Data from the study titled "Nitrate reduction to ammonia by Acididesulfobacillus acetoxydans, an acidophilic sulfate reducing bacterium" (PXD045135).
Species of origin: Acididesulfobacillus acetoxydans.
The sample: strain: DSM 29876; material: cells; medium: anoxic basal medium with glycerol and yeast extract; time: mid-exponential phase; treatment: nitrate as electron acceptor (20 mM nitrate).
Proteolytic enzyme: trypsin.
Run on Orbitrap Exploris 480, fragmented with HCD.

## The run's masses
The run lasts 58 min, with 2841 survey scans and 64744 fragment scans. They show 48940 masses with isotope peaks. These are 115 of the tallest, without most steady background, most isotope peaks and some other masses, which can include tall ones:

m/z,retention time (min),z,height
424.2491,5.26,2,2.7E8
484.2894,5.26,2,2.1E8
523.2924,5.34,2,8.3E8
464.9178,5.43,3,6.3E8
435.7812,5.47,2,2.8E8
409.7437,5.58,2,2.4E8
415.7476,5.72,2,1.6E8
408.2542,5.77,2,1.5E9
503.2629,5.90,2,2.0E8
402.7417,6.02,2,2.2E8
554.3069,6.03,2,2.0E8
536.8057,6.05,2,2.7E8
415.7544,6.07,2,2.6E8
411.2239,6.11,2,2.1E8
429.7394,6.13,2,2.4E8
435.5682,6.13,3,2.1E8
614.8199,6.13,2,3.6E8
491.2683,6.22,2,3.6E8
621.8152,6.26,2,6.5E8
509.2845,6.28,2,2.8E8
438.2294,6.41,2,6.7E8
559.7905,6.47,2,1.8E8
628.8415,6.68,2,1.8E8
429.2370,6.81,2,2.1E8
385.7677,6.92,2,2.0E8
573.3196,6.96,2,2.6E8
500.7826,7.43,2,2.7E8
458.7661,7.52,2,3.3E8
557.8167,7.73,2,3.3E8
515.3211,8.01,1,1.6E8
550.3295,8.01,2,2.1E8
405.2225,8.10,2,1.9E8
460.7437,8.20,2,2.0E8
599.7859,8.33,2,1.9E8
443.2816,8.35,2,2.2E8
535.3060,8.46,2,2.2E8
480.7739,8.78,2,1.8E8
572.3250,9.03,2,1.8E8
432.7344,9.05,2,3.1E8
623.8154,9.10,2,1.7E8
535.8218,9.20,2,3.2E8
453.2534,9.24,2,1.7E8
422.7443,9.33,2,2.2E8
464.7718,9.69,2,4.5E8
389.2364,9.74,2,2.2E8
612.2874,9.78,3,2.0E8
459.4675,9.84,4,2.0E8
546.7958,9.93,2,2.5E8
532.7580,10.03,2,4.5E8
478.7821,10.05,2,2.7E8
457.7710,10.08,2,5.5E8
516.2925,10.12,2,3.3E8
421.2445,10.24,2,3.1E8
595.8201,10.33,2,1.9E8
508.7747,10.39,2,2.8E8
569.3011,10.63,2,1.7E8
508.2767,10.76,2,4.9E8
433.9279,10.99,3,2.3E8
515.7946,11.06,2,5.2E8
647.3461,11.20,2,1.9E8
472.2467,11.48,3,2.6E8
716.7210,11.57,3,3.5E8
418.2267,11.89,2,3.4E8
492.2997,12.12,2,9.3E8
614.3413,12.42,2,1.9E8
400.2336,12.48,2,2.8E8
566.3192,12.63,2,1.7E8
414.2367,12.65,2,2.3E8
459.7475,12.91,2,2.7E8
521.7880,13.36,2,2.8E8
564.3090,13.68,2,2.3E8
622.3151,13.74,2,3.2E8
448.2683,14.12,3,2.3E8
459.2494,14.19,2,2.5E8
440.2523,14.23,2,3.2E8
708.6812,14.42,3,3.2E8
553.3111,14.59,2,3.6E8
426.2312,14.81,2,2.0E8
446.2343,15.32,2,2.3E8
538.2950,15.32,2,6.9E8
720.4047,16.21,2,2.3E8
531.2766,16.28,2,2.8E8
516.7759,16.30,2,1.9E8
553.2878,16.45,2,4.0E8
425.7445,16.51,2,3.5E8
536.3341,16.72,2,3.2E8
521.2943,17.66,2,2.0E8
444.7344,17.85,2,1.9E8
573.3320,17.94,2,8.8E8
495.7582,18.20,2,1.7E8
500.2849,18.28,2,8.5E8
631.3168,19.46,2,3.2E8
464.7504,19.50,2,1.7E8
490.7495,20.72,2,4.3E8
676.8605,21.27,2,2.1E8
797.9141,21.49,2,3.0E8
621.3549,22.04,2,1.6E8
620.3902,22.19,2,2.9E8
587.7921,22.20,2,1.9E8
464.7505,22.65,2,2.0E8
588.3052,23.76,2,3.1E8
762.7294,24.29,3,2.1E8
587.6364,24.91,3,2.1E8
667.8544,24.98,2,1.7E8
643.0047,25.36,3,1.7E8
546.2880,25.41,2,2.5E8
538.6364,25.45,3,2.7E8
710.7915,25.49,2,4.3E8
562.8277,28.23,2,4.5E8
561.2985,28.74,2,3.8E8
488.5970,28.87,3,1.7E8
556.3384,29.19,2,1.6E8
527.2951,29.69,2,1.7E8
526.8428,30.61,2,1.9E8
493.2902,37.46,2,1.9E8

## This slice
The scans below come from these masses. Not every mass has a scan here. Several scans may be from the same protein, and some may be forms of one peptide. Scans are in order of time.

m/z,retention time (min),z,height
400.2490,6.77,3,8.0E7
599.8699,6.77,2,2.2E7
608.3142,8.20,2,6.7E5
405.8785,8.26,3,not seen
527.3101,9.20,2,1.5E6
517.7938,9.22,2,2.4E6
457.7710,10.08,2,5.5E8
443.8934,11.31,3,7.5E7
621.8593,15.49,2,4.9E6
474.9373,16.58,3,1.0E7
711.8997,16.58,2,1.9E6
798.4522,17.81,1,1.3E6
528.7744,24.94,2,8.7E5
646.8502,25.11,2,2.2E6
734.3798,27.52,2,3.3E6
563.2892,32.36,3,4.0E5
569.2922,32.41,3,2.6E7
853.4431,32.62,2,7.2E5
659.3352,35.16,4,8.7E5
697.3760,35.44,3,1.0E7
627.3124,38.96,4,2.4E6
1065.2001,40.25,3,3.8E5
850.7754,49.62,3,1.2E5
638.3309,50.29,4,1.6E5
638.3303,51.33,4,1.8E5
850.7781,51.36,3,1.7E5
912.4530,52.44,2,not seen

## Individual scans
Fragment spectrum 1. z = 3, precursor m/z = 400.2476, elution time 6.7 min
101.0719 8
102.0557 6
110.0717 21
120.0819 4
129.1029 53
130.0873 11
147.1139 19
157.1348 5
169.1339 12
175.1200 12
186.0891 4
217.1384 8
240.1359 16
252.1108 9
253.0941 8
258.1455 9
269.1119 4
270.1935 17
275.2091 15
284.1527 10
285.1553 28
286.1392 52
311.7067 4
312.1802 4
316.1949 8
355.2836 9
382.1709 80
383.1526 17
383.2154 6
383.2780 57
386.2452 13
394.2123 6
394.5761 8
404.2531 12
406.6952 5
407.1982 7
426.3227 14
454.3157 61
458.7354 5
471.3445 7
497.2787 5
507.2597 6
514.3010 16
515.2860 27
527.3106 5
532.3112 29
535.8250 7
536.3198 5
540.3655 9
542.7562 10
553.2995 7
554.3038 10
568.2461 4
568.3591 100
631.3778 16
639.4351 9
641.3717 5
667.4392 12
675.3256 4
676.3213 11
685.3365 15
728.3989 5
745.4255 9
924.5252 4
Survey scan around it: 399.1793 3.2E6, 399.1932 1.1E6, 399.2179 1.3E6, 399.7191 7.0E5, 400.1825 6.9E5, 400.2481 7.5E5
Hits:
1. RLLANVQEKK (very strong)
Source protein: Ferritin- like diiron domain protein (DEACI_0923, A0A8S0WWG6)
Peak annotations: 568.3591 b5, 454.3157 b4, 383.2780 b3, 129.1029 y1-H2O, 532.3112 y4, 285.1553 ANV internal, 515.2860 y4-NH3, 147.1139 y1, 270.1935 b2, 631.3778 y5, 514.3010 y4-H2O, 275.2091 y2, 426.3227 a4, 386.2452 y3-H2O, 404.2531 y3, 130.0873 y1-NH3, 745.4255 y6, 355.2836 a3, 540.3655 a5, 258.1455 y4-NH3++, 101.0719 Imm-Q, 316.1949 y5++, 394.5761 p-NH3+++, 102.0557 Imm-E, 728.3989 y6-NH3, 186.0891 AN internal, 924.5252 b8

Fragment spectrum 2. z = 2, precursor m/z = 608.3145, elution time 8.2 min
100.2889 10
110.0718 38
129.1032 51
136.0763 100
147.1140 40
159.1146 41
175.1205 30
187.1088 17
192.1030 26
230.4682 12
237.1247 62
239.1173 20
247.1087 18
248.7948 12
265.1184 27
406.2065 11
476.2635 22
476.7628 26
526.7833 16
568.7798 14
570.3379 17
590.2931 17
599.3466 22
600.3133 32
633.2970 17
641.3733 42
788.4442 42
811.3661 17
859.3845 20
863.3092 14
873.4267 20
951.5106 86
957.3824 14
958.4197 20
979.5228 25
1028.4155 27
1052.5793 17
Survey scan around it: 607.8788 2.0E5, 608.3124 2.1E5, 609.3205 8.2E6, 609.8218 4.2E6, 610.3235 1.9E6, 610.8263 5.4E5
Hits:
1. YTYFASHAKK (very strong)
Source protein: Ferritin- like diiron domain protein (DEACI_0923, A0A8S0WWG6)
Peak annotations: 136.0763 Imm-Y, 951.5106 y8, 237.1247 a2, 129.1032 y1-H2O, 788.4442 y7, 641.3733 y6, 147.1140 y1, 110.0718 Imm-H, 265.1184 b2, 476.7628 y8++ isotope, 476.2635 y8++, 247.1087 b2-H2O, 570.3379 y5, 526.7833 y9++

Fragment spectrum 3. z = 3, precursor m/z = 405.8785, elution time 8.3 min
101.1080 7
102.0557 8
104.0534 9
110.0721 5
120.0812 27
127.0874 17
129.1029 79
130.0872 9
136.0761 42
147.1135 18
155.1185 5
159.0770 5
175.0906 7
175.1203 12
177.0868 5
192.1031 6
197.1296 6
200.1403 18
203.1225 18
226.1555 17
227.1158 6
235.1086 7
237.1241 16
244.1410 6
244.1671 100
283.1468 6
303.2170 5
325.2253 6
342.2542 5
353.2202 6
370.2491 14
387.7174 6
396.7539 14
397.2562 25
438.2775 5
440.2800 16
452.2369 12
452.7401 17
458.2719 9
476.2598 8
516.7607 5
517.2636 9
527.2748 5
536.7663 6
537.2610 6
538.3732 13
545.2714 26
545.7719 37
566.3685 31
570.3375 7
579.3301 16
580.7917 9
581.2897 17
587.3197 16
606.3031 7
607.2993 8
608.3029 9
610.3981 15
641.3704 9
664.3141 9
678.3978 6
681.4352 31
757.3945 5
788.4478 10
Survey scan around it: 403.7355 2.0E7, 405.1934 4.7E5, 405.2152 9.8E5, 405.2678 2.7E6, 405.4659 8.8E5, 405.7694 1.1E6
Same neutral mass as scan 2, in a different charge state and at about the same time. Recurring here: scan 2's y1, y5, y6, y7 and y8++.
Hits:
1. YTYFASHAKK (very strong)
Source protein: Ferritin- like diiron domain protein (DEACI_0923, A0A8S0WWG6)
Peak annotations: 129.1029 y1-H2O, 136.0761 Imm-Y, 120.0812 Imm-F, 147.1135 y1, 237.1241 a2, 788.4478 y7, 130.0872 y1-NH3, 641.3704 y6, 476.2598 y8++, 570.3375 y5, 101.1080 Imm-K, 110.0721 Imm-H
Probably co-isolated: KAGIPVPK [z=2] - 200.1403 b2, 244.1671 y2, 370.2491 b4, 566.3685 b6, 610.3981 y6, 681.4352 y7

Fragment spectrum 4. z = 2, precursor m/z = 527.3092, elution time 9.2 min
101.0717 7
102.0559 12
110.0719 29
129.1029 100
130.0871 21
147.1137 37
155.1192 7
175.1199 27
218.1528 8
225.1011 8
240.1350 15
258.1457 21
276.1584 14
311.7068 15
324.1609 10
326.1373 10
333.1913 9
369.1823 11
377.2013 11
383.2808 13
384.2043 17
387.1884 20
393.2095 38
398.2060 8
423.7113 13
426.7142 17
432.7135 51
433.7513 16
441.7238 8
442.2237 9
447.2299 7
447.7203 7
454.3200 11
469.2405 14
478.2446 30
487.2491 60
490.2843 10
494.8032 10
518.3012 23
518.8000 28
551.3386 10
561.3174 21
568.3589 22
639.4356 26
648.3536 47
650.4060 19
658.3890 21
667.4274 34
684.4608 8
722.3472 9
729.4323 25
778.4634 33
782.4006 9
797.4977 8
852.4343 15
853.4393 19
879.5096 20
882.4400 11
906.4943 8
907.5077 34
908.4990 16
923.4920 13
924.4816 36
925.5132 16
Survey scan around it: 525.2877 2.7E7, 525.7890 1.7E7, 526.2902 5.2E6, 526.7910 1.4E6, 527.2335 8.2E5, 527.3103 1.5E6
Relative to scan 1, the neutral mass is about 145.12 Da lighter. The peaks in common include scan 1's b3, b4, b5 and y1. Moved by the same mass: that scan's y4 to 387.1884 (y3 here).
Hits:
1. RLLANVQ(-nh3)EK (moderate)
Source protein: Ferritin- like diiron domain protein (DEACI_0923, A0A8S0WWG6), if the peptide is right
Peak annotations: 129.1029 y1-H2O, 147.1137 y1, 907.5077 b8, 667.4274 b6, 778.4634 b7, 518.8000 p-NH3++, 639.4356 a6, 518.3012 p-H2O++, 568.3589 b5, 258.1457 y2-H2O, 130.0871 y1-NH3, 387.1884 y3, 879.5096 y8-H2O, 650.4060 b6-NH3, 384.2043 y7-NH3++, 469.2405 y4-NH3, 276.1584 y2, 383.2808 b3, 102.0559 Imm-E, 454.3200 b4, 369.1823 y3-H2O, 551.3386 b5-NH3

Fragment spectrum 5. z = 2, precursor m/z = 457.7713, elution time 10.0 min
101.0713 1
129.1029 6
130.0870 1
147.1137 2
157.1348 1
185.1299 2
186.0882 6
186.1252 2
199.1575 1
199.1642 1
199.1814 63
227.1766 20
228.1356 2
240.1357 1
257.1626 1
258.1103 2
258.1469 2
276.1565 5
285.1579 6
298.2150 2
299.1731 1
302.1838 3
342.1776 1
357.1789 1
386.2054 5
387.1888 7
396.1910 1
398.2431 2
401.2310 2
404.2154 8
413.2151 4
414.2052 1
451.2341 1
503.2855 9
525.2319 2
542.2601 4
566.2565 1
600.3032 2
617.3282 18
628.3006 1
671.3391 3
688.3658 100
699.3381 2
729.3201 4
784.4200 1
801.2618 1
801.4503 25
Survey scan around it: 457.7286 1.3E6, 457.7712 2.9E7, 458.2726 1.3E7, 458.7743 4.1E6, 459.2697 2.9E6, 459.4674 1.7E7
Hits:
1. LLANVQEK (very strong)
Source protein: Ferritin- like diiron domain protein (DEACI_0923, A0A8S0WWG6)
Peak annotations: 688.3658 y6, 199.1814 a2, 801.4503 y7, 227.1766 b2, 617.3282 y5, 503.2855 y4, 404.2154 y3, 387.1888 y3-NH3, 129.1029 y1-H2O, 186.0882 AN internal, 285.1579 ANV internal, 276.1565 y2, 386.2054 y3-H2O, 413.2151 ANVQ internal, 671.3391 y6-NH3, 258.1103 QE internal, 147.1137 y1, 398.2431 LANV internal, 258.1469 y2-H2O, 401.2310 y7++, 185.1299 LA internal, 600.3032 y5-NH3, 228.1356 VQ internal, 298.2150 b3, 784.4200 y7-NH3, 357.1789 VQE internal, 157.1348 LA-CO internal, 299.1731 LAN internal, 342.1776 NVQ internal, 101.0713 Imm-Q, 130.0870 y1-NH3

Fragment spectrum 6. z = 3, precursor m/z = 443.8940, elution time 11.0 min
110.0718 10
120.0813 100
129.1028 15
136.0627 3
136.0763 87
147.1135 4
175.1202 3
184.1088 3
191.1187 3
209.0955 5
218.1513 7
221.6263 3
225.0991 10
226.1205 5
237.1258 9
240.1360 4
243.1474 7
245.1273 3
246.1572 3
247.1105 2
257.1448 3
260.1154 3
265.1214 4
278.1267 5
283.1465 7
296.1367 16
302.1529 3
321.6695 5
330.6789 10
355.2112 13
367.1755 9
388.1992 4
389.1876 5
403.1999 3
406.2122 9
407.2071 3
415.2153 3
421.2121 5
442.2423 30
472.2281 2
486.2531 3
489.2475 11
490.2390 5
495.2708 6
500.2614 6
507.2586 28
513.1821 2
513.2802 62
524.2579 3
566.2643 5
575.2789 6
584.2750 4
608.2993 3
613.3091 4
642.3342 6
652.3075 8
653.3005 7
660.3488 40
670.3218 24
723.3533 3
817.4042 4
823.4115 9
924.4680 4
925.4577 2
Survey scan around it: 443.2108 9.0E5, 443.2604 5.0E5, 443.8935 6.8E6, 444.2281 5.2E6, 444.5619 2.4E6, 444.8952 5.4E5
Hits:
1. NKYTYFASHAK (very strong)
Source protein: Ferritin- like diiron domain protein (DEACI_0923, A0A8S0WWG6)
Peak annotations: 120.0813 Imm-F, 136.0763 Imm-Y, 513.2802 y5, 660.3488 y6, 442.2423 y4, 507.2586 b4, 670.3218 b5, 296.1367 ASH internal, 129.1028 y1-H2O, 355.2112 y3, 489.2475 b4-H2O, 330.6789 y6++, 110.0718 Imm-H, 225.0991 SH internal, 367.1755 ASHA internal, 237.1258 YT-CO internal, 406.2122 b3, 823.4115 y7, 652.3075 b5-H2O, 218.1513 y2, 243.1474 b2, 653.3005 b5-NH3, 495.2708 y5-H2O, 642.3342 y6-H2O, 226.1205 b2-NH3, 389.1876 b3-NH3, 321.6695 y6-H2O++, 278.1267 ASH-H2O internal, 490.2390 b4-NH3, 924.4680 y8, 265.1214 YT internal, 817.4042 b6, 147.1135 y1, 388.1992 b3-H2O, 257.1448 y5++, 221.6263 y4++, 245.1273 b4-H2O++, 403.1999 y7-H2O++, 247.1105 YT-H2O internal

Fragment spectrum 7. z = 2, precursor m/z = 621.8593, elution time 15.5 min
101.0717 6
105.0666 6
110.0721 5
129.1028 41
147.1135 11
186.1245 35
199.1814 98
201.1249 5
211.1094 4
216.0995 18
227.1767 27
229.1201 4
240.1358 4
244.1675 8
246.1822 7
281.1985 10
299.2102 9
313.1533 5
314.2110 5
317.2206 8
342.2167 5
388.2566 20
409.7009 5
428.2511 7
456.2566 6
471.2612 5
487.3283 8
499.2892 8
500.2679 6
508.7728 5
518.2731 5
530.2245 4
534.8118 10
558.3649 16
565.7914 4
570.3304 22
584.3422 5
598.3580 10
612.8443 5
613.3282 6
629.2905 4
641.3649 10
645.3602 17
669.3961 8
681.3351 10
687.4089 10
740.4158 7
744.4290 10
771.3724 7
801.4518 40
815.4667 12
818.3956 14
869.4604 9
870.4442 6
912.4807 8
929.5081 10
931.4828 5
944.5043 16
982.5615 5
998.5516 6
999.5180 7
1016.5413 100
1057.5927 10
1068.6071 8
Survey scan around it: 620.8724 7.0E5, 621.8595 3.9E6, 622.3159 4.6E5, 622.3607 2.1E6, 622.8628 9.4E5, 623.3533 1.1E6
Hits:
1. LISQNEAVAAVK (very strong)
Source protein: Propeptide PepSY amd peptidase M4 (DEACI_1129, A0A8S0XAY7)
Peak annotations: 1016.5413 y10, 199.1814 a2, 129.1028 y1-H2O, 801.4518 y8, 227.1767 b2, 388.2566 y4, 216.0995 SQ internal, 558.3649 y6, 147.1135 y1, 929.5081 y9, 687.4089 y7, 299.2102 y3-H2O, 669.3961 y7-H2O, 487.3283 y5, 317.2206 y3, 912.4807 y9-NH3, 999.5180 y10-NH3, 246.1822 y2, 500.2679 y10-NH3++, 456.2566 y9-H2O++, 101.0717 Imm-Q, 508.7728 y10++, 201.1249 IS internal, 314.2110 b3

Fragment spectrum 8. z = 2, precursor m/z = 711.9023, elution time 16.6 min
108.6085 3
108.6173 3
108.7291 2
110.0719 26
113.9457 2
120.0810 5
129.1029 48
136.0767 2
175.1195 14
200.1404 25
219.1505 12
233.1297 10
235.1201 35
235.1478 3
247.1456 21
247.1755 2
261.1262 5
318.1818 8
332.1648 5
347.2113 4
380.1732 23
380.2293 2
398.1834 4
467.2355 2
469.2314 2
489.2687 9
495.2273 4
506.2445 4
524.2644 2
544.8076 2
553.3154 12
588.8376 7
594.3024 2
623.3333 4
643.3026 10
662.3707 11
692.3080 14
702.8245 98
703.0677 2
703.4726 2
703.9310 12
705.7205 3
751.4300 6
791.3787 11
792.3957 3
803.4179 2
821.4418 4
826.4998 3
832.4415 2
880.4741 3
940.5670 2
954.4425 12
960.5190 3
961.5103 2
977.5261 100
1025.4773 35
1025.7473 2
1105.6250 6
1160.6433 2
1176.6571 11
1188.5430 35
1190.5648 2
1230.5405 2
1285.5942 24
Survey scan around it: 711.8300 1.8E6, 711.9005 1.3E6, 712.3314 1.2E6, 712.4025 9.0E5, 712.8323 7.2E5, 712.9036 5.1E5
Hits:
1. VFAKPEKVYWR (very strong)
Source protein: Ferritin- like diiron domain protein (DEACI_0923, A0A8S0WWG6)
Peak annotations: 977.5261 y7, 247.1456 b2, 175.1195 y1, 219.1505 a2, 553.3154 y8++, 662.3707 y10++, 1176.6571 y9, 489.2687 y7++, 318.1818 b3, 588.8376 y9++, 751.4300 y5, 1105.6250 y8, 120.0810 Imm-F, 623.3333 y4, 347.2113 FAK internal, 880.4741 y6, 524.2644 y3, 803.4179 PEKVYW internal, 136.0767 Imm-Y, 544.8076 y8-NH3++
Probably co-isolated: HPYAYVGEMAER [z=2] - 235.1201 b2, 398.1834 b3, 506.2445 y4, 692.3080 y6, 791.3787 y7, 954.4425 y8, 1025.4773 y9, 1188.5430 y10, 1285.5942 y11

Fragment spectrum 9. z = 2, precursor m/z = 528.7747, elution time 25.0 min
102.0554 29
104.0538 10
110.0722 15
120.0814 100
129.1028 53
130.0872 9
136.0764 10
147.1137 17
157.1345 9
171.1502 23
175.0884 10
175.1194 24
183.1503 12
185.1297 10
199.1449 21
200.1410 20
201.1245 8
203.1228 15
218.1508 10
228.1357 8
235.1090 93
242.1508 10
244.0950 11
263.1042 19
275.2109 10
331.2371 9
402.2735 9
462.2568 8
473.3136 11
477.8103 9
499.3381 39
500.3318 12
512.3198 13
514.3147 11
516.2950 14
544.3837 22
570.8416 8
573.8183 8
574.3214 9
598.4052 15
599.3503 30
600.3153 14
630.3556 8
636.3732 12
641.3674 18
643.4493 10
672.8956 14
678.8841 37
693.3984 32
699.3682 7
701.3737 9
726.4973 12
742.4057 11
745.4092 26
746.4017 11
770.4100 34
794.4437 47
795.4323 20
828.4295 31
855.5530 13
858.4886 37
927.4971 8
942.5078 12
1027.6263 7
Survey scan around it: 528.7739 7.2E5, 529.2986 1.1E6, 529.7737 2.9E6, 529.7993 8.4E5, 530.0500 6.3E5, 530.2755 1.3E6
Hits:
1. DFTGYAALAK (very strong)
Source protein: Propeptide PepSY amd peptidase M4 (DEACI_1129, A0A8S0XAY7)
Peak annotations: 120.0814 Imm-F, 235.1090 a2, 129.1028 y1-H2O, 794.4437 y8, 693.3984 y7, 200.1410 y2-H2O, 263.1042 b2, 147.1137 y1, 636.3732 y6, 473.3136 y5, 218.1508 y2, 136.0764 Imm-Y, 331.2371 y3, 402.2735 y4, 130.0872 y1-NH3, 201.1245 y2-NH3, 462.2568 y9-H2O++
Probably co-isolated: LRLEEEFGGEVEKVPVKR [z=4] - 175.1194 y1, 499.3381 y4, 512.3198 b4, 598.4052 y5, 641.3674 b5, 770.4100 b6

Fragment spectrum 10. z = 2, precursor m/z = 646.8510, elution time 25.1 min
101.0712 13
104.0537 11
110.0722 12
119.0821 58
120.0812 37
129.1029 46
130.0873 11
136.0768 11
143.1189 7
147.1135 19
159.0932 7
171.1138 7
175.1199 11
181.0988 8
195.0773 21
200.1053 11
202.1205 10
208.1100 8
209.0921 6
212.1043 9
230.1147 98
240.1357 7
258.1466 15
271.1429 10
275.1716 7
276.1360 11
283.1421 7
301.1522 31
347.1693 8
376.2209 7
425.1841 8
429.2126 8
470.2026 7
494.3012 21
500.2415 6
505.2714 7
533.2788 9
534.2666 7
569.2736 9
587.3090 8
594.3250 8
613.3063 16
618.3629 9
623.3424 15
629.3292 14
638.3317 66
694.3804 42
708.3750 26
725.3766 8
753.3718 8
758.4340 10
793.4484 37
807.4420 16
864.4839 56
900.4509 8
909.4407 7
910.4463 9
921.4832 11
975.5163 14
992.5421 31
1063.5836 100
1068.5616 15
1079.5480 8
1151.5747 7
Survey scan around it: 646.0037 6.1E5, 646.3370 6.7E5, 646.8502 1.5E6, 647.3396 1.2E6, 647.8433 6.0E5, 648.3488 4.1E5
Hits:
1. TQAQAVAESFIK (very strong)
Source protein: Propeptide PepSY amd peptidase M4 (DEACI_1129, A0A8S0XAY7)
Peak annotations: 1063.5836 y10, 230.1147 b2, 638.3317 p-NH3++, 864.4839 y8, 129.1029 y1-H2O, 694.3804 y6, 793.4484 y7, 120.0812 Imm-F, 301.1522 b3, 992.5421 y9, 494.3012 y4, 147.1135 y1, 623.3424 y5, 975.5163 y9-NH3, 101.0712 Imm-Q, 200.1053 QA internal, 130.0873 y1-NH3, 202.1205 a2, 271.1429 AQA internal, 212.1043 b2-H2O, 429.2126 b4, 171.1138 AV internal, 143.1189 AV-CO internal, 283.1421 b3-H2O

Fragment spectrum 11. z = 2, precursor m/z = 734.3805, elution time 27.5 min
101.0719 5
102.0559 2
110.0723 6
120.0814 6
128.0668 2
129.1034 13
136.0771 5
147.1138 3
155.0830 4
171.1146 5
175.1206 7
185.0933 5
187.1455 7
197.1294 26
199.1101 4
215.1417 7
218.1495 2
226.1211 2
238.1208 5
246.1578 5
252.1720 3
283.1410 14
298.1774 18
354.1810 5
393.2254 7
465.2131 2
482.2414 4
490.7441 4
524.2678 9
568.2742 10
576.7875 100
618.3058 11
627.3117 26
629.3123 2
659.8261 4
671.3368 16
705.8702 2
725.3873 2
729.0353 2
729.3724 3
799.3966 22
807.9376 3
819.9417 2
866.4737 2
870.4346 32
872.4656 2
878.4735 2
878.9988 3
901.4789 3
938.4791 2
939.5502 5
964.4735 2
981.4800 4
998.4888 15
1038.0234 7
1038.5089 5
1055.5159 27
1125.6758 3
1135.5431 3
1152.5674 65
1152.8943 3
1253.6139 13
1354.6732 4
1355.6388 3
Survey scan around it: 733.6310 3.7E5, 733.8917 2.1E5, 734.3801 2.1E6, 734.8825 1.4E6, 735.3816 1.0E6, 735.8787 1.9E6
Hits:
1. ITTPGQAQFMFAR (very strong)
Source protein: Propeptide PepSY amd peptidase M4 (DEACI_1129, A0A8S0XAY7)
Peak annotations: 576.7875 y10++, 1152.5674 y10, 870.4346 y7, 1055.5159 y9, 197.1294 b2-H2O, 627.3117 y11++, 799.3966 y6, 298.1774 b3-H2O, 671.3368 y5, 998.4888 y8, 283.1410 PGQ internal, 1253.6139 y11, 618.3058 y11-H2O++, 568.2742 y10-NH3++, 524.2678 y4, 175.1206 y1, 393.2254 y3, 187.1455 a2, 215.1417 b2, 120.0814 Imm-F, 354.1810 PGQA internal, 101.0719 Imm-Q, 171.1146 TP-CO internal, 246.1578 y2, 155.0830 PG internal, 1354.6732 y12, 482.2414 PGQAQ internal, 199.1101 TP internal, 1135.5431 y10-NH3, 629.3123 PGQAQF internal

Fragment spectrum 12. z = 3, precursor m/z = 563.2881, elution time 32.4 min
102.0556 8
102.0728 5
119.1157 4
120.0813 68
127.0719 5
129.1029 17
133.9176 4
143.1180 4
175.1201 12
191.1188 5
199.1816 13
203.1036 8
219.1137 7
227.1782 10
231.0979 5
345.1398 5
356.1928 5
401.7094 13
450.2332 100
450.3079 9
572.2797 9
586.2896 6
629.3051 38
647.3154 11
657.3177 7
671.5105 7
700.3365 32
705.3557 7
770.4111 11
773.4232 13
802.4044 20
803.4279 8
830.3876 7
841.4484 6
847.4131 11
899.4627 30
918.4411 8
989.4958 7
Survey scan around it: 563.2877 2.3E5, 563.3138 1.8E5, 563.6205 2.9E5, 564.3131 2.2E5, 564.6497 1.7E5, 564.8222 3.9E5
Hits:
1. TEQNLLAAFAGES(-h2o)QAR (weak)
2. TEQNLLAAFAGE(-h2o)SQAR (weak)
The site of the modification is ambiguous.
Source protein: Ferritin- like diiron domain protein (DEACI_0923, A0A8S0WWG6)
Peak annotations (best match): 120.0813 Imm-F, 629.3051 y6, 700.3365 y7, 199.1816 LL-CO internal, 175.1201 y1, 770.4111 b7, 847.4131 y8, 227.1782 LL internal, 572.2797 y5, 918.4411 y9, 102.0556 Imm-E, 203.1036 a2, 219.1137 AF internal, 989.4958 y10, 830.3876 y8-NH3, 841.4484 b8, 586.2896 b5, 191.1188 AF-CO internal, 231.0979 b2, 356.1928 QNL internal

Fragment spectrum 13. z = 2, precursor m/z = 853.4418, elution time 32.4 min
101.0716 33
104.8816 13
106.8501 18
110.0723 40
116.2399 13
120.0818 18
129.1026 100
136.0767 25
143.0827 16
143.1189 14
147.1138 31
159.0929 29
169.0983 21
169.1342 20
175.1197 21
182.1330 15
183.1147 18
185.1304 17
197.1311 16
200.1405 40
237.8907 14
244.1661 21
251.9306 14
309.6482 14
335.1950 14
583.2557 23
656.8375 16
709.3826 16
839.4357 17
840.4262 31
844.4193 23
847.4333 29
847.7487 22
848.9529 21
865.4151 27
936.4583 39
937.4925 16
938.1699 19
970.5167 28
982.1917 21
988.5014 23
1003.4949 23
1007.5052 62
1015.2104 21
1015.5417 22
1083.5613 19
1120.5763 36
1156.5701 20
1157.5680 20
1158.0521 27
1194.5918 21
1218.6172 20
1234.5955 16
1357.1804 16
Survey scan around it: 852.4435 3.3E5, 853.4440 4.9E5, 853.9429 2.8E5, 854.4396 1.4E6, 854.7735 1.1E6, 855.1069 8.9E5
Hits:
1. TEQNLLAAFAGESQAR (strong)
Source protein: Ferritin- like diiron domain protein (DEACI_0923, A0A8S0WWG6)
Peak annotations: 1007.5052 y10, 936.4583 y9, 1120.5763 y11, 101.0716 Imm-Q, 970.5167 b9-H2O, 865.4151 y8, 844.4193 p-H2O++, 988.5014 b9, 175.1197 y1, 120.0818 Imm-F

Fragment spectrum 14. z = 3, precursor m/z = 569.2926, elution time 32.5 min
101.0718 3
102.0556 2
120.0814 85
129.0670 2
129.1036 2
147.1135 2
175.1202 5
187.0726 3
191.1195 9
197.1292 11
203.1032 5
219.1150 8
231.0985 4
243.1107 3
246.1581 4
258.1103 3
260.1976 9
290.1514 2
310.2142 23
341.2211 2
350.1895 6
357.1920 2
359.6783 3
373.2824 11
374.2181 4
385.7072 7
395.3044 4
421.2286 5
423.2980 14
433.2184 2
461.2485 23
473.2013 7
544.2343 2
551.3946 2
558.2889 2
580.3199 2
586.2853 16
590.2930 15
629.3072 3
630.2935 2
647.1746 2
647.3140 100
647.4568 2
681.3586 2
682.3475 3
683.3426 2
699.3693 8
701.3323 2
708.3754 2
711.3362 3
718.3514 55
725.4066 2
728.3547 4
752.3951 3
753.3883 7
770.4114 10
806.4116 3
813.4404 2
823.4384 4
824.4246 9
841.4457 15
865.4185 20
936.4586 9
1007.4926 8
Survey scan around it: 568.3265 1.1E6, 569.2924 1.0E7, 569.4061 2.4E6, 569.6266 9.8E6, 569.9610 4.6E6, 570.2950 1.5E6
The same neutral mass as scan 13, in a different charge state and at about the same time. Shared peaks include scan 13's y1, y8, y9 and y10.
Hits:
1. TEQNLLAAFAGESQAR (very strong)
Source protein: Ferritin- like diiron domain protein (DEACI_0923, A0A8S0WWG6)
Peak annotations: 647.3140 y6, 120.0814 Imm-F, 718.3514 y7, 461.2485 y4, 865.4185 y8, 586.2853 b5, 590.2930 y5, 841.4457 b8, 770.4114 b7, 824.4246 b8-NH3, 936.4586 y9, 191.1195 AF-CO internal, 219.1150 AF internal, 699.3693 b6, 1007.4926 y10, 753.3883 b7-NH3, 473.2013 b4, 175.1202 y1, 203.1032 a2, 823.4384 b8-H2O, 374.2181 y3, 246.1581 y2, 231.0985 b2, 243.1107 QN internal, 752.3951 b7-H2O, 187.0726 GE internal, 682.3475 b6-NH3, 101.0718 Imm-Q, 359.6783 y7++, 258.1103 EQ internal, 629.3072 y6-H2O, 701.3323 y7-NH3, 290.1514 AAF internal, 102.0556 Imm-E, 433.2184 y8++, 129.0670 AG internal, 630.2935 y6-NH3, 558.2889 a5, 681.3586 b6-H2O, 357.1920 y3-NH3, 341.2211 NLL internal

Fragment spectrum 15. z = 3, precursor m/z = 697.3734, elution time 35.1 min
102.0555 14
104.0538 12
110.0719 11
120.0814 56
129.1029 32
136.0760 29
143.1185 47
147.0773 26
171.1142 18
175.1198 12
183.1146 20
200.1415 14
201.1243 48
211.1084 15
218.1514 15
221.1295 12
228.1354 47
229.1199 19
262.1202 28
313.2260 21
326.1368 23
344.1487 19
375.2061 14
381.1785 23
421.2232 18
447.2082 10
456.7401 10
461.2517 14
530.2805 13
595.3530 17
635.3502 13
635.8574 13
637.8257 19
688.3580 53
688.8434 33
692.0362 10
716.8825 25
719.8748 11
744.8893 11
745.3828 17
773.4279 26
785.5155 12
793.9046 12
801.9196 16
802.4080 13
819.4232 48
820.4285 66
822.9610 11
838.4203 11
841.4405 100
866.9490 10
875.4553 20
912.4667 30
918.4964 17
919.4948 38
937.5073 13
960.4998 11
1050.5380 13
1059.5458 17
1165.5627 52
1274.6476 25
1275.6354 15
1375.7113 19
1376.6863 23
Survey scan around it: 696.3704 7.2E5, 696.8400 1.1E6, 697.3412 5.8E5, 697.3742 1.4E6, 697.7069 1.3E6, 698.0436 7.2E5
Hits:
1. GIGLFNITGGTFAPTHVMTR (very strong)
Source protein: Propeptide PepSY amd peptidase M4 (DEACI_1129, A0A8S0XAY7)
Peak annotations: 841.4405 y7, 120.0814 Imm-F, 228.1354 b3, 143.1185 a2, 912.4667 y8, 1274.6476 y12, 875.4553 y16++, 637.8257 y12++, 171.1142 b2, 421.2232 y7++, 1059.5458 y9, 801.9196 y15++, 200.1415 a3, 375.2061 LFN internal, 530.2805 y9++, 175.1198 y1, 104.0538 Imm-M, 110.0719 Imm-H, 744.8893 y14++, 960.4998 y18++, 456.7401 y8++
Probably co-isolated: EVDMVMNLGWAK [z=2] - 218.1514 y2, 229.1199 b2, 344.1487 b3, 461.2517 y4, 819.4232 y7, 918.4964 y8

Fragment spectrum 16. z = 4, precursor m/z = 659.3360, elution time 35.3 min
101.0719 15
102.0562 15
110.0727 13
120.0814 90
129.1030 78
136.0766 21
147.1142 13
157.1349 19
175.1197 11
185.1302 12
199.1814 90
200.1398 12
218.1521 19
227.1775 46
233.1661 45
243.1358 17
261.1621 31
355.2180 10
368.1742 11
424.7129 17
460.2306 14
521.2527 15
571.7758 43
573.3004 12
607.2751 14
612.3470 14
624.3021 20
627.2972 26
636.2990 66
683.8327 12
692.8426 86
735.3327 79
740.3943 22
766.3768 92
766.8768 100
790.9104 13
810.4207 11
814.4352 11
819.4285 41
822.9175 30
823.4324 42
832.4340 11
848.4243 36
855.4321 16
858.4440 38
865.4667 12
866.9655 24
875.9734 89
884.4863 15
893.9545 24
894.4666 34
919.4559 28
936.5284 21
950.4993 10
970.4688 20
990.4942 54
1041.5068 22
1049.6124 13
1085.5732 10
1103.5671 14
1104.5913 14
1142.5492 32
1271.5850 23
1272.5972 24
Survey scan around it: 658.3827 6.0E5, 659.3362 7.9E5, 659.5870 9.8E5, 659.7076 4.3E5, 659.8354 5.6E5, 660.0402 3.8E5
Hits:
1. KEGYEQLAALFLETADNEKEHAK (very strong)
Source protein: Ferritin- like diiron domain protein (DEACI_0923, A0A8S0WWG6)
Peak annotations: 766.8768 y13++ isotope, 766.3768 y13++, 120.0814 Imm-F, 692.8426 y12++, 735.3327 b6, 129.1030 y1-H2O, 636.2990 y11++, 990.4942 b9, 233.1661 LF-CO internal, 571.7758 y10++, 858.4440 y15++, 848.4243 b7, 1142.5492 y10, 261.1621 LF internal, 822.9175 y14++, 919.4559 b8, 627.2972 y11-H2O++, 893.9545 y16++, 1272.5972 y11 isotope, 1271.5850 y11, 1041.5068 y9, 136.0766 Imm-Y, 970.4688 y8, 157.1349 LA-CO internal, 218.1521 y2, 243.1358 LE internal, 424.7129 b7++, 855.4321 y7, 102.0562 Imm-E, 101.0719 Imm-Q, 521.2527 y9++, 607.2751 b5, 1103.5671 b10, 460.2306 b8++, 612.3470 y5, 147.1142 y1, 110.0727 Imm-H, 185.1302 LA internal, 683.8327 y12-H2O++, 200.1398 y2-H2O, 368.1742 b6++, 950.4993 y17++, 1085.5732 b10-H2O

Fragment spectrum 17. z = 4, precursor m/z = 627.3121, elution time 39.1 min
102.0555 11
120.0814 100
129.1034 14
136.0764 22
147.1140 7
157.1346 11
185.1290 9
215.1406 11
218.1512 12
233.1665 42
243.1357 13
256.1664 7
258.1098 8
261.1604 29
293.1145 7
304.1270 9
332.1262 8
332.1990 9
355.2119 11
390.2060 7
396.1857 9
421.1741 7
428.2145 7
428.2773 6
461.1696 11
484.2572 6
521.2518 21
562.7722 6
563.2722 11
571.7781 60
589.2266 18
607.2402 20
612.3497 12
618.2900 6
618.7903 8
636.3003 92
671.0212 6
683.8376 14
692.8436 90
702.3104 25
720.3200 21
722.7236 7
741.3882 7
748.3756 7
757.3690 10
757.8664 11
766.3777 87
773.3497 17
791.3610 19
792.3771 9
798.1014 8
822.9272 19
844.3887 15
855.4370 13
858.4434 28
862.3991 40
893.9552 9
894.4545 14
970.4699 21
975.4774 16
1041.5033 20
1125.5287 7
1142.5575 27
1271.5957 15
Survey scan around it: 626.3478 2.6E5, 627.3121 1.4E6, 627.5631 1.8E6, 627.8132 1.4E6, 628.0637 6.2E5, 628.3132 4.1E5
Against scan 16, the neutral mass is about 128.10 Da lighter. Recurring here: scan 16's y10++, y11, y11++, y12++, y13++, y14++, y15++ and y16++. Shifted by that mass: that scan's b6 to 607.2402 (b5 here), b7 to 720.3200 (b6 here), b8 to 791.3610 (b7 here), b9 to 862.3991 (b8 here), b10 to 975.4774 (b9 here).
Hits:
1. EGYEQLAALFLETADNEKEHAK (very strong)
Source protein: Ferritin- like diiron domain protein (DEACI_0923, A0A8S0WWG6)
Peak annotations: 120.0814 Imm-F, 636.3003 y11++, 692.8436 y12++, 766.3777 y13++, 571.7781 y10++, 233.1665 LF-CO internal, 862.3991 b8, 261.1604 LF internal, 858.4434 y15++, 1142.5575 y10, 702.3104 b6-H2O, 136.0764 Imm-Y, 720.3200 b6, 970.4699 y8, 521.2518 y9++, 607.2402 b5, 1041.5033 y9, 791.3610 b7, 822.9272 y14++, 589.2266 b5-H2O, 773.3497 b7-H2O, 975.4774 b9, 844.3887 b8-H2O, 1271.5957 y11, 129.1034 y1-H2O, 894.4545 y16++ isotope, 683.8376 y12-H2O++, 243.1357 LE internal, 855.4370 y7, 612.3497 y5, 218.1512 y2, 757.8664 y13-NH3++, 215.1406 LE-CO internal, 461.1696 b4-H2O, 563.2722 y10-NH3++, 355.2119 y3, 157.1346 LA-CO internal, 102.0555 a1, 757.3690 y13-H2O++, 893.9552 y16++, 332.1990 ALF internal, 185.1290 LA internal, 258.1098 EQ internal, 332.1262 b3-H2O, 390.2060 FLE internal, 293.1145 YE internal, 1125.5287 y10-NH3, 147.1140 y1, 421.1741 YEQ internal, 741.3882 y6, 256.1664 LAA internal, 484.2572 y4, 562.7722 y10-H2O++

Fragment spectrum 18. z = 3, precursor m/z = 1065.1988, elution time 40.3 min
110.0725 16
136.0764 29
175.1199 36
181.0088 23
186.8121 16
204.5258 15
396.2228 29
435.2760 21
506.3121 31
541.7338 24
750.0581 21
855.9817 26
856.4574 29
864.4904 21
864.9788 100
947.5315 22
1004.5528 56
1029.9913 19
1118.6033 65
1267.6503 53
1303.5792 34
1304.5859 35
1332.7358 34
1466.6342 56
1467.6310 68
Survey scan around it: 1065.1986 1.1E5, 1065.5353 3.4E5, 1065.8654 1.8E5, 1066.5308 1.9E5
Hits:
1. LYDPEHSQADFYPGLQTLNGQEALAFIR (strong)
Source protein: Cell envelope-related function transcriptional attenuator common domain protein (DEACI_2818, A0A8S0VXY1)
Peak annotations: 1467.6310 b12 isotope, 1118.6033 y10, 1466.6342 b12, 1004.5528 y9, 175.1199 y1, 1304.5859 b11 isotope, 1303.5792 b11, 1332.7358 y12, 506.3121 y4, 136.0764 Imm-Y, 855.9817 y16-NH3++, 947.5315 y8, 864.4904 y16++, 435.2760 y3, 1029.9913 b18-NH3++, 110.0725 Imm-H

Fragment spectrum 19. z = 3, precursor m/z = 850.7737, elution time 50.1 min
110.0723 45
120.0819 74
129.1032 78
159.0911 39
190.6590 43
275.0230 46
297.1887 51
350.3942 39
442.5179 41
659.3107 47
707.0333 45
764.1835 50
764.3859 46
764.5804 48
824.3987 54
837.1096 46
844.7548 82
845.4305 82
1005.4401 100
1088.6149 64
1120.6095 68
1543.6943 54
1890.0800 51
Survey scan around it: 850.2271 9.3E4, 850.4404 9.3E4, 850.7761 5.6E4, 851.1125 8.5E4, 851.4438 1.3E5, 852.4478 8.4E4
Hits:
1. EARAEGFEDIAQLFEEVARIEK (weak)
Source protein: Ferritin- like diiron domain protein (DEACI_0923, A0A8S0WWG6), if the peptide is right
Peak annotations: 1005.4401 b9, 844.7548 p-H2O+++, 129.1032 y1-H2O, 120.0819 Imm-F, 1120.6095 y9, 659.3107 b12++

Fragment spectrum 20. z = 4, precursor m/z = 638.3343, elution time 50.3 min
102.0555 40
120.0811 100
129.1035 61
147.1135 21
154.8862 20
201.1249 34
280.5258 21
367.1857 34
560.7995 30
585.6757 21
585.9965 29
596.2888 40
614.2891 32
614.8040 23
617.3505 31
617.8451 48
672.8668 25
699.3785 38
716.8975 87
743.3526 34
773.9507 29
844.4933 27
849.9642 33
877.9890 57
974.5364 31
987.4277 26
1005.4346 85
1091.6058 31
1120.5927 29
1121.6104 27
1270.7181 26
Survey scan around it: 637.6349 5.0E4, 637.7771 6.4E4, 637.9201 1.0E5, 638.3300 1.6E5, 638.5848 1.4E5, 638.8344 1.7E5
Hits:
1. EARAEGFEDIAQLFEEVARIEK (strong)
Source protein: Ferritin- like diiron domain protein (DEACI_0923, A0A8S0WWG6)
Peak annotations: 120.0811 Imm-F, 716.8975 y12++, 1005.4346 b9, 129.1035 y1-H2O, 596.2888 b6-H2O, 102.0555 a1, 743.3526 b7-H2O, 614.2891 b6, 617.3505 y10++, 560.7995 y9++, 1120.5927 y9, 844.4933 y7, 987.4277 b9-H2O, 672.8668 y11-NH3++, 147.1135 y1

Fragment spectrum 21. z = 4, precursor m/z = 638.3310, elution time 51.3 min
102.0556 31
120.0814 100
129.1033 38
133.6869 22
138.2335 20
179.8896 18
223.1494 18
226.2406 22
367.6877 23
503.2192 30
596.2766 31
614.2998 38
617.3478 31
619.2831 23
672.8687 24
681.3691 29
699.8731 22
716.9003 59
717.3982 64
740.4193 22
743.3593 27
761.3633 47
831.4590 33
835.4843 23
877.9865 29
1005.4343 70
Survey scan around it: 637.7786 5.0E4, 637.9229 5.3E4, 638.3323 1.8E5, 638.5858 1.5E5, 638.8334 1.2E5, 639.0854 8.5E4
Same precursor as scan 20. Shared peaks include that scan's b6, b9, y10++ and y12++.
Hits:
1. EARAEGFEDIAQLFEEVARIEK (strong)
Source protein: Ferritin- like diiron domain protein (DEACI_0923, A0A8S0WWG6)
Peak annotations: 120.0814 Imm-F, 1005.4343 b9, 717.3982 y12++ isotope, 716.9003 y12++, 761.3633 b7, 614.2998 b6, 129.1033 y1-H2O, 617.3478 y10++, 102.0556 a1, 596.2766 b6-H2O, 503.2192 b9++, 681.3691 y11++, 743.3593 b7-H2O, 672.8687 y11-NH3++

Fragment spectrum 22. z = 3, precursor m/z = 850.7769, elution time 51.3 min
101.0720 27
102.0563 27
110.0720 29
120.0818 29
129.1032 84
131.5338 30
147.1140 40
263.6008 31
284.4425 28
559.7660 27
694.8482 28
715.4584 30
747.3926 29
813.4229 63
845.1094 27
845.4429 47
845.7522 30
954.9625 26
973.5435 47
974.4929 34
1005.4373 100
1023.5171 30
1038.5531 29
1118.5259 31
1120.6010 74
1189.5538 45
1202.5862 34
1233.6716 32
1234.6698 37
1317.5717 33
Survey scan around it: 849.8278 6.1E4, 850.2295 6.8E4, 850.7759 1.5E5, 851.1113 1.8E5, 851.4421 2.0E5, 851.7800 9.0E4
Same neutral mass as scan 20, in a different charge state. Shared peaks include that scan's b9, y1 and y9.
Hits:
1. EARAEGFEDIAQLFEEVARIEK (strong)
Source protein: Ferritin- like diiron domain protein (DEACI_0923, A0A8S0WWG6)
Peak annotations: 1005.4373 b9, 129.1032 y1-H2O, 1120.6010 y9, 845.4429 p-NH3+++ isotope, 973.5435 y8, 1189.5538 b11, 147.1140 y1, 1234.6698 y10 isotope, 1202.5862 b21++, 1233.6716 y10, 1118.5259 b10, 715.4584 y6, 120.0818 Imm-F, 102.0563 a1, 101.0720 Imm-Q, 845.1094 p-NH3+++, 559.7660 b10++

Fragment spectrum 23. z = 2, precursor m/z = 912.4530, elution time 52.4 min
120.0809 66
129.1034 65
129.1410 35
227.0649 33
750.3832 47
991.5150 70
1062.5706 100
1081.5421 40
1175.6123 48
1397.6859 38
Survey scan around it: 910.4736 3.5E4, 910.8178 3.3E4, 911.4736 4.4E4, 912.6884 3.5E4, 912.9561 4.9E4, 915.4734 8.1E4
Hits:
1. AEGFEDIAQLFEEVAR (weak)
Source protein: Ferritin- like diiron domain protein (DEACI_0923, A0A8S0WWG6), if the peptide is right
Peak annotations: 1062.5706 y9, 991.5150 y8, 120.0809 Imm-F, 750.3832 y6

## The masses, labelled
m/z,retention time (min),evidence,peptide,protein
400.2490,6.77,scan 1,RLLANVQEKK,Ferritin- like diiron domain protein (A0A8S0WWG6)
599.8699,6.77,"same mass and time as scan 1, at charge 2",RLLANVQEKK,Ferritin- like diiron domain protein (A0A8S0WWG6)
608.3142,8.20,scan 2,YTYFASHAKK,Ferritin- like diiron domain protein (A0A8S0WWG6)
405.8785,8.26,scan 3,YTYFASHAKK,Ferritin- like diiron domain protein (A0A8S0WWG6)
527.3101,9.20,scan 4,RLLANVQ(-nh3)EK (uncertain),"Ferritin- like diiron domain protein (A0A8S0WWG6), if the peptide is right"
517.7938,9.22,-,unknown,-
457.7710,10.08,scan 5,LLANVQEK,Ferritin- like diiron domain protein (A0A8S0WWG6)
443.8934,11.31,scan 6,NKYTYFASHAK,Ferritin- like diiron domain protein (A0A8S0WWG6)
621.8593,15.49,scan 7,LISQNEAVAAVK,Propeptide PepSY amd peptidase M4 (A0A8S0XAY7)
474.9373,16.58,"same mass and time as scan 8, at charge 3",VFAKPEKVYWR,Ferritin- like diiron domain protein (A0A8S0WWG6)
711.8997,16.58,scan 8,VFAKPEKVYWR,Ferritin- like diiron domain protein (A0A8S0WWG6)
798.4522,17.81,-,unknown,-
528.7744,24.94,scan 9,DFTGYAALAK,Propeptide PepSY amd peptidase M4 (A0A8S0XAY7)
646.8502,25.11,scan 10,TQAQAVAESFIK,Propeptide PepSY amd peptidase M4 (A0A8S0XAY7)
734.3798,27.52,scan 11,ITTPGQAQFMFAR,Propeptide PepSY amd peptidase M4 (A0A8S0XAY7)
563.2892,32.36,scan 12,TEQNLLAAFAGES(-h2o)QAR (site uncertain),Ferritin- like diiron domain protein (A0A8S0WWG6)
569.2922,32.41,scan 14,TEQNLLAAFAGESQAR,Ferritin- like diiron domain protein (A0A8S0WWG6)
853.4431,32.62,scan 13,TEQNLLAAFAGESQAR,Ferritin- like diiron domain protein (A0A8S0WWG6)
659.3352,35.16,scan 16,KEGYEQLAALFLETADNEKEHAK,Ferritin- like diiron domain protein (A0A8S0WWG6)
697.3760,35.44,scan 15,GIGLFNITGGTFAPTHVMTR,Propeptide PepSY amd peptidase M4 (A0A8S0XAY7)
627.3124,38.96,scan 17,EGYEQLAALFLETADNEKEHAK,Ferritin- like diiron domain protein (A0A8S0WWG6)
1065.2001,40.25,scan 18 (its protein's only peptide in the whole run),LYDPEHSQADFYPGLQTLNGQEALAFIR,Cell envelope-related function transcriptional attenuator common domain protein (A0A8S0VXY1) (rests on one peptide)
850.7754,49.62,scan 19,EARAEGFEDIAQLFEEVARIEK (uncertain),"Ferritin- like diiron domain protein (A0A8S0WWG6), if the peptide is right"
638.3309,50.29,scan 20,EARAEGFEDIAQLFEEVARIEK,Ferritin- like diiron domain protein (A0A8S0WWG6)
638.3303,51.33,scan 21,EARAEGFEDIAQLFEEVARIEK,Ferritin- like diiron domain protein (A0A8S0WWG6)
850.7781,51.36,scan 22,EARAEGFEDIAQLFEEVARIEK,Ferritin- like diiron domain protein (A0A8S0WWG6)
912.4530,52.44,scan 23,AEGFEDIAQLFEEVAR (uncertain),"Ferritin- like diiron domain protein (A0A8S0WWG6), if the peptide is right"

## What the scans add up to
- Scans 1, 2, 3, 5, 6, 8, 12, 13, 14, 16, 17, 20, 21 and 22: 9 peptides of Ferritin- like diiron domain protein (DEACI_0923, A0A8S0WWG6). These scans cover residues 8-57, 94-115 and 123-143 of its 177 residues. Scans 4, 19 and 23 may belong here too.
- Scans 7, 9, 10, 11 and 15: 5 peptides of Propeptide PepSY amd peptidase M4 (DEACI_1129, A0A8S0XAY7). These scans cover residues 342-353, 390-402, 430-441 and 715-744 of its 762 residues.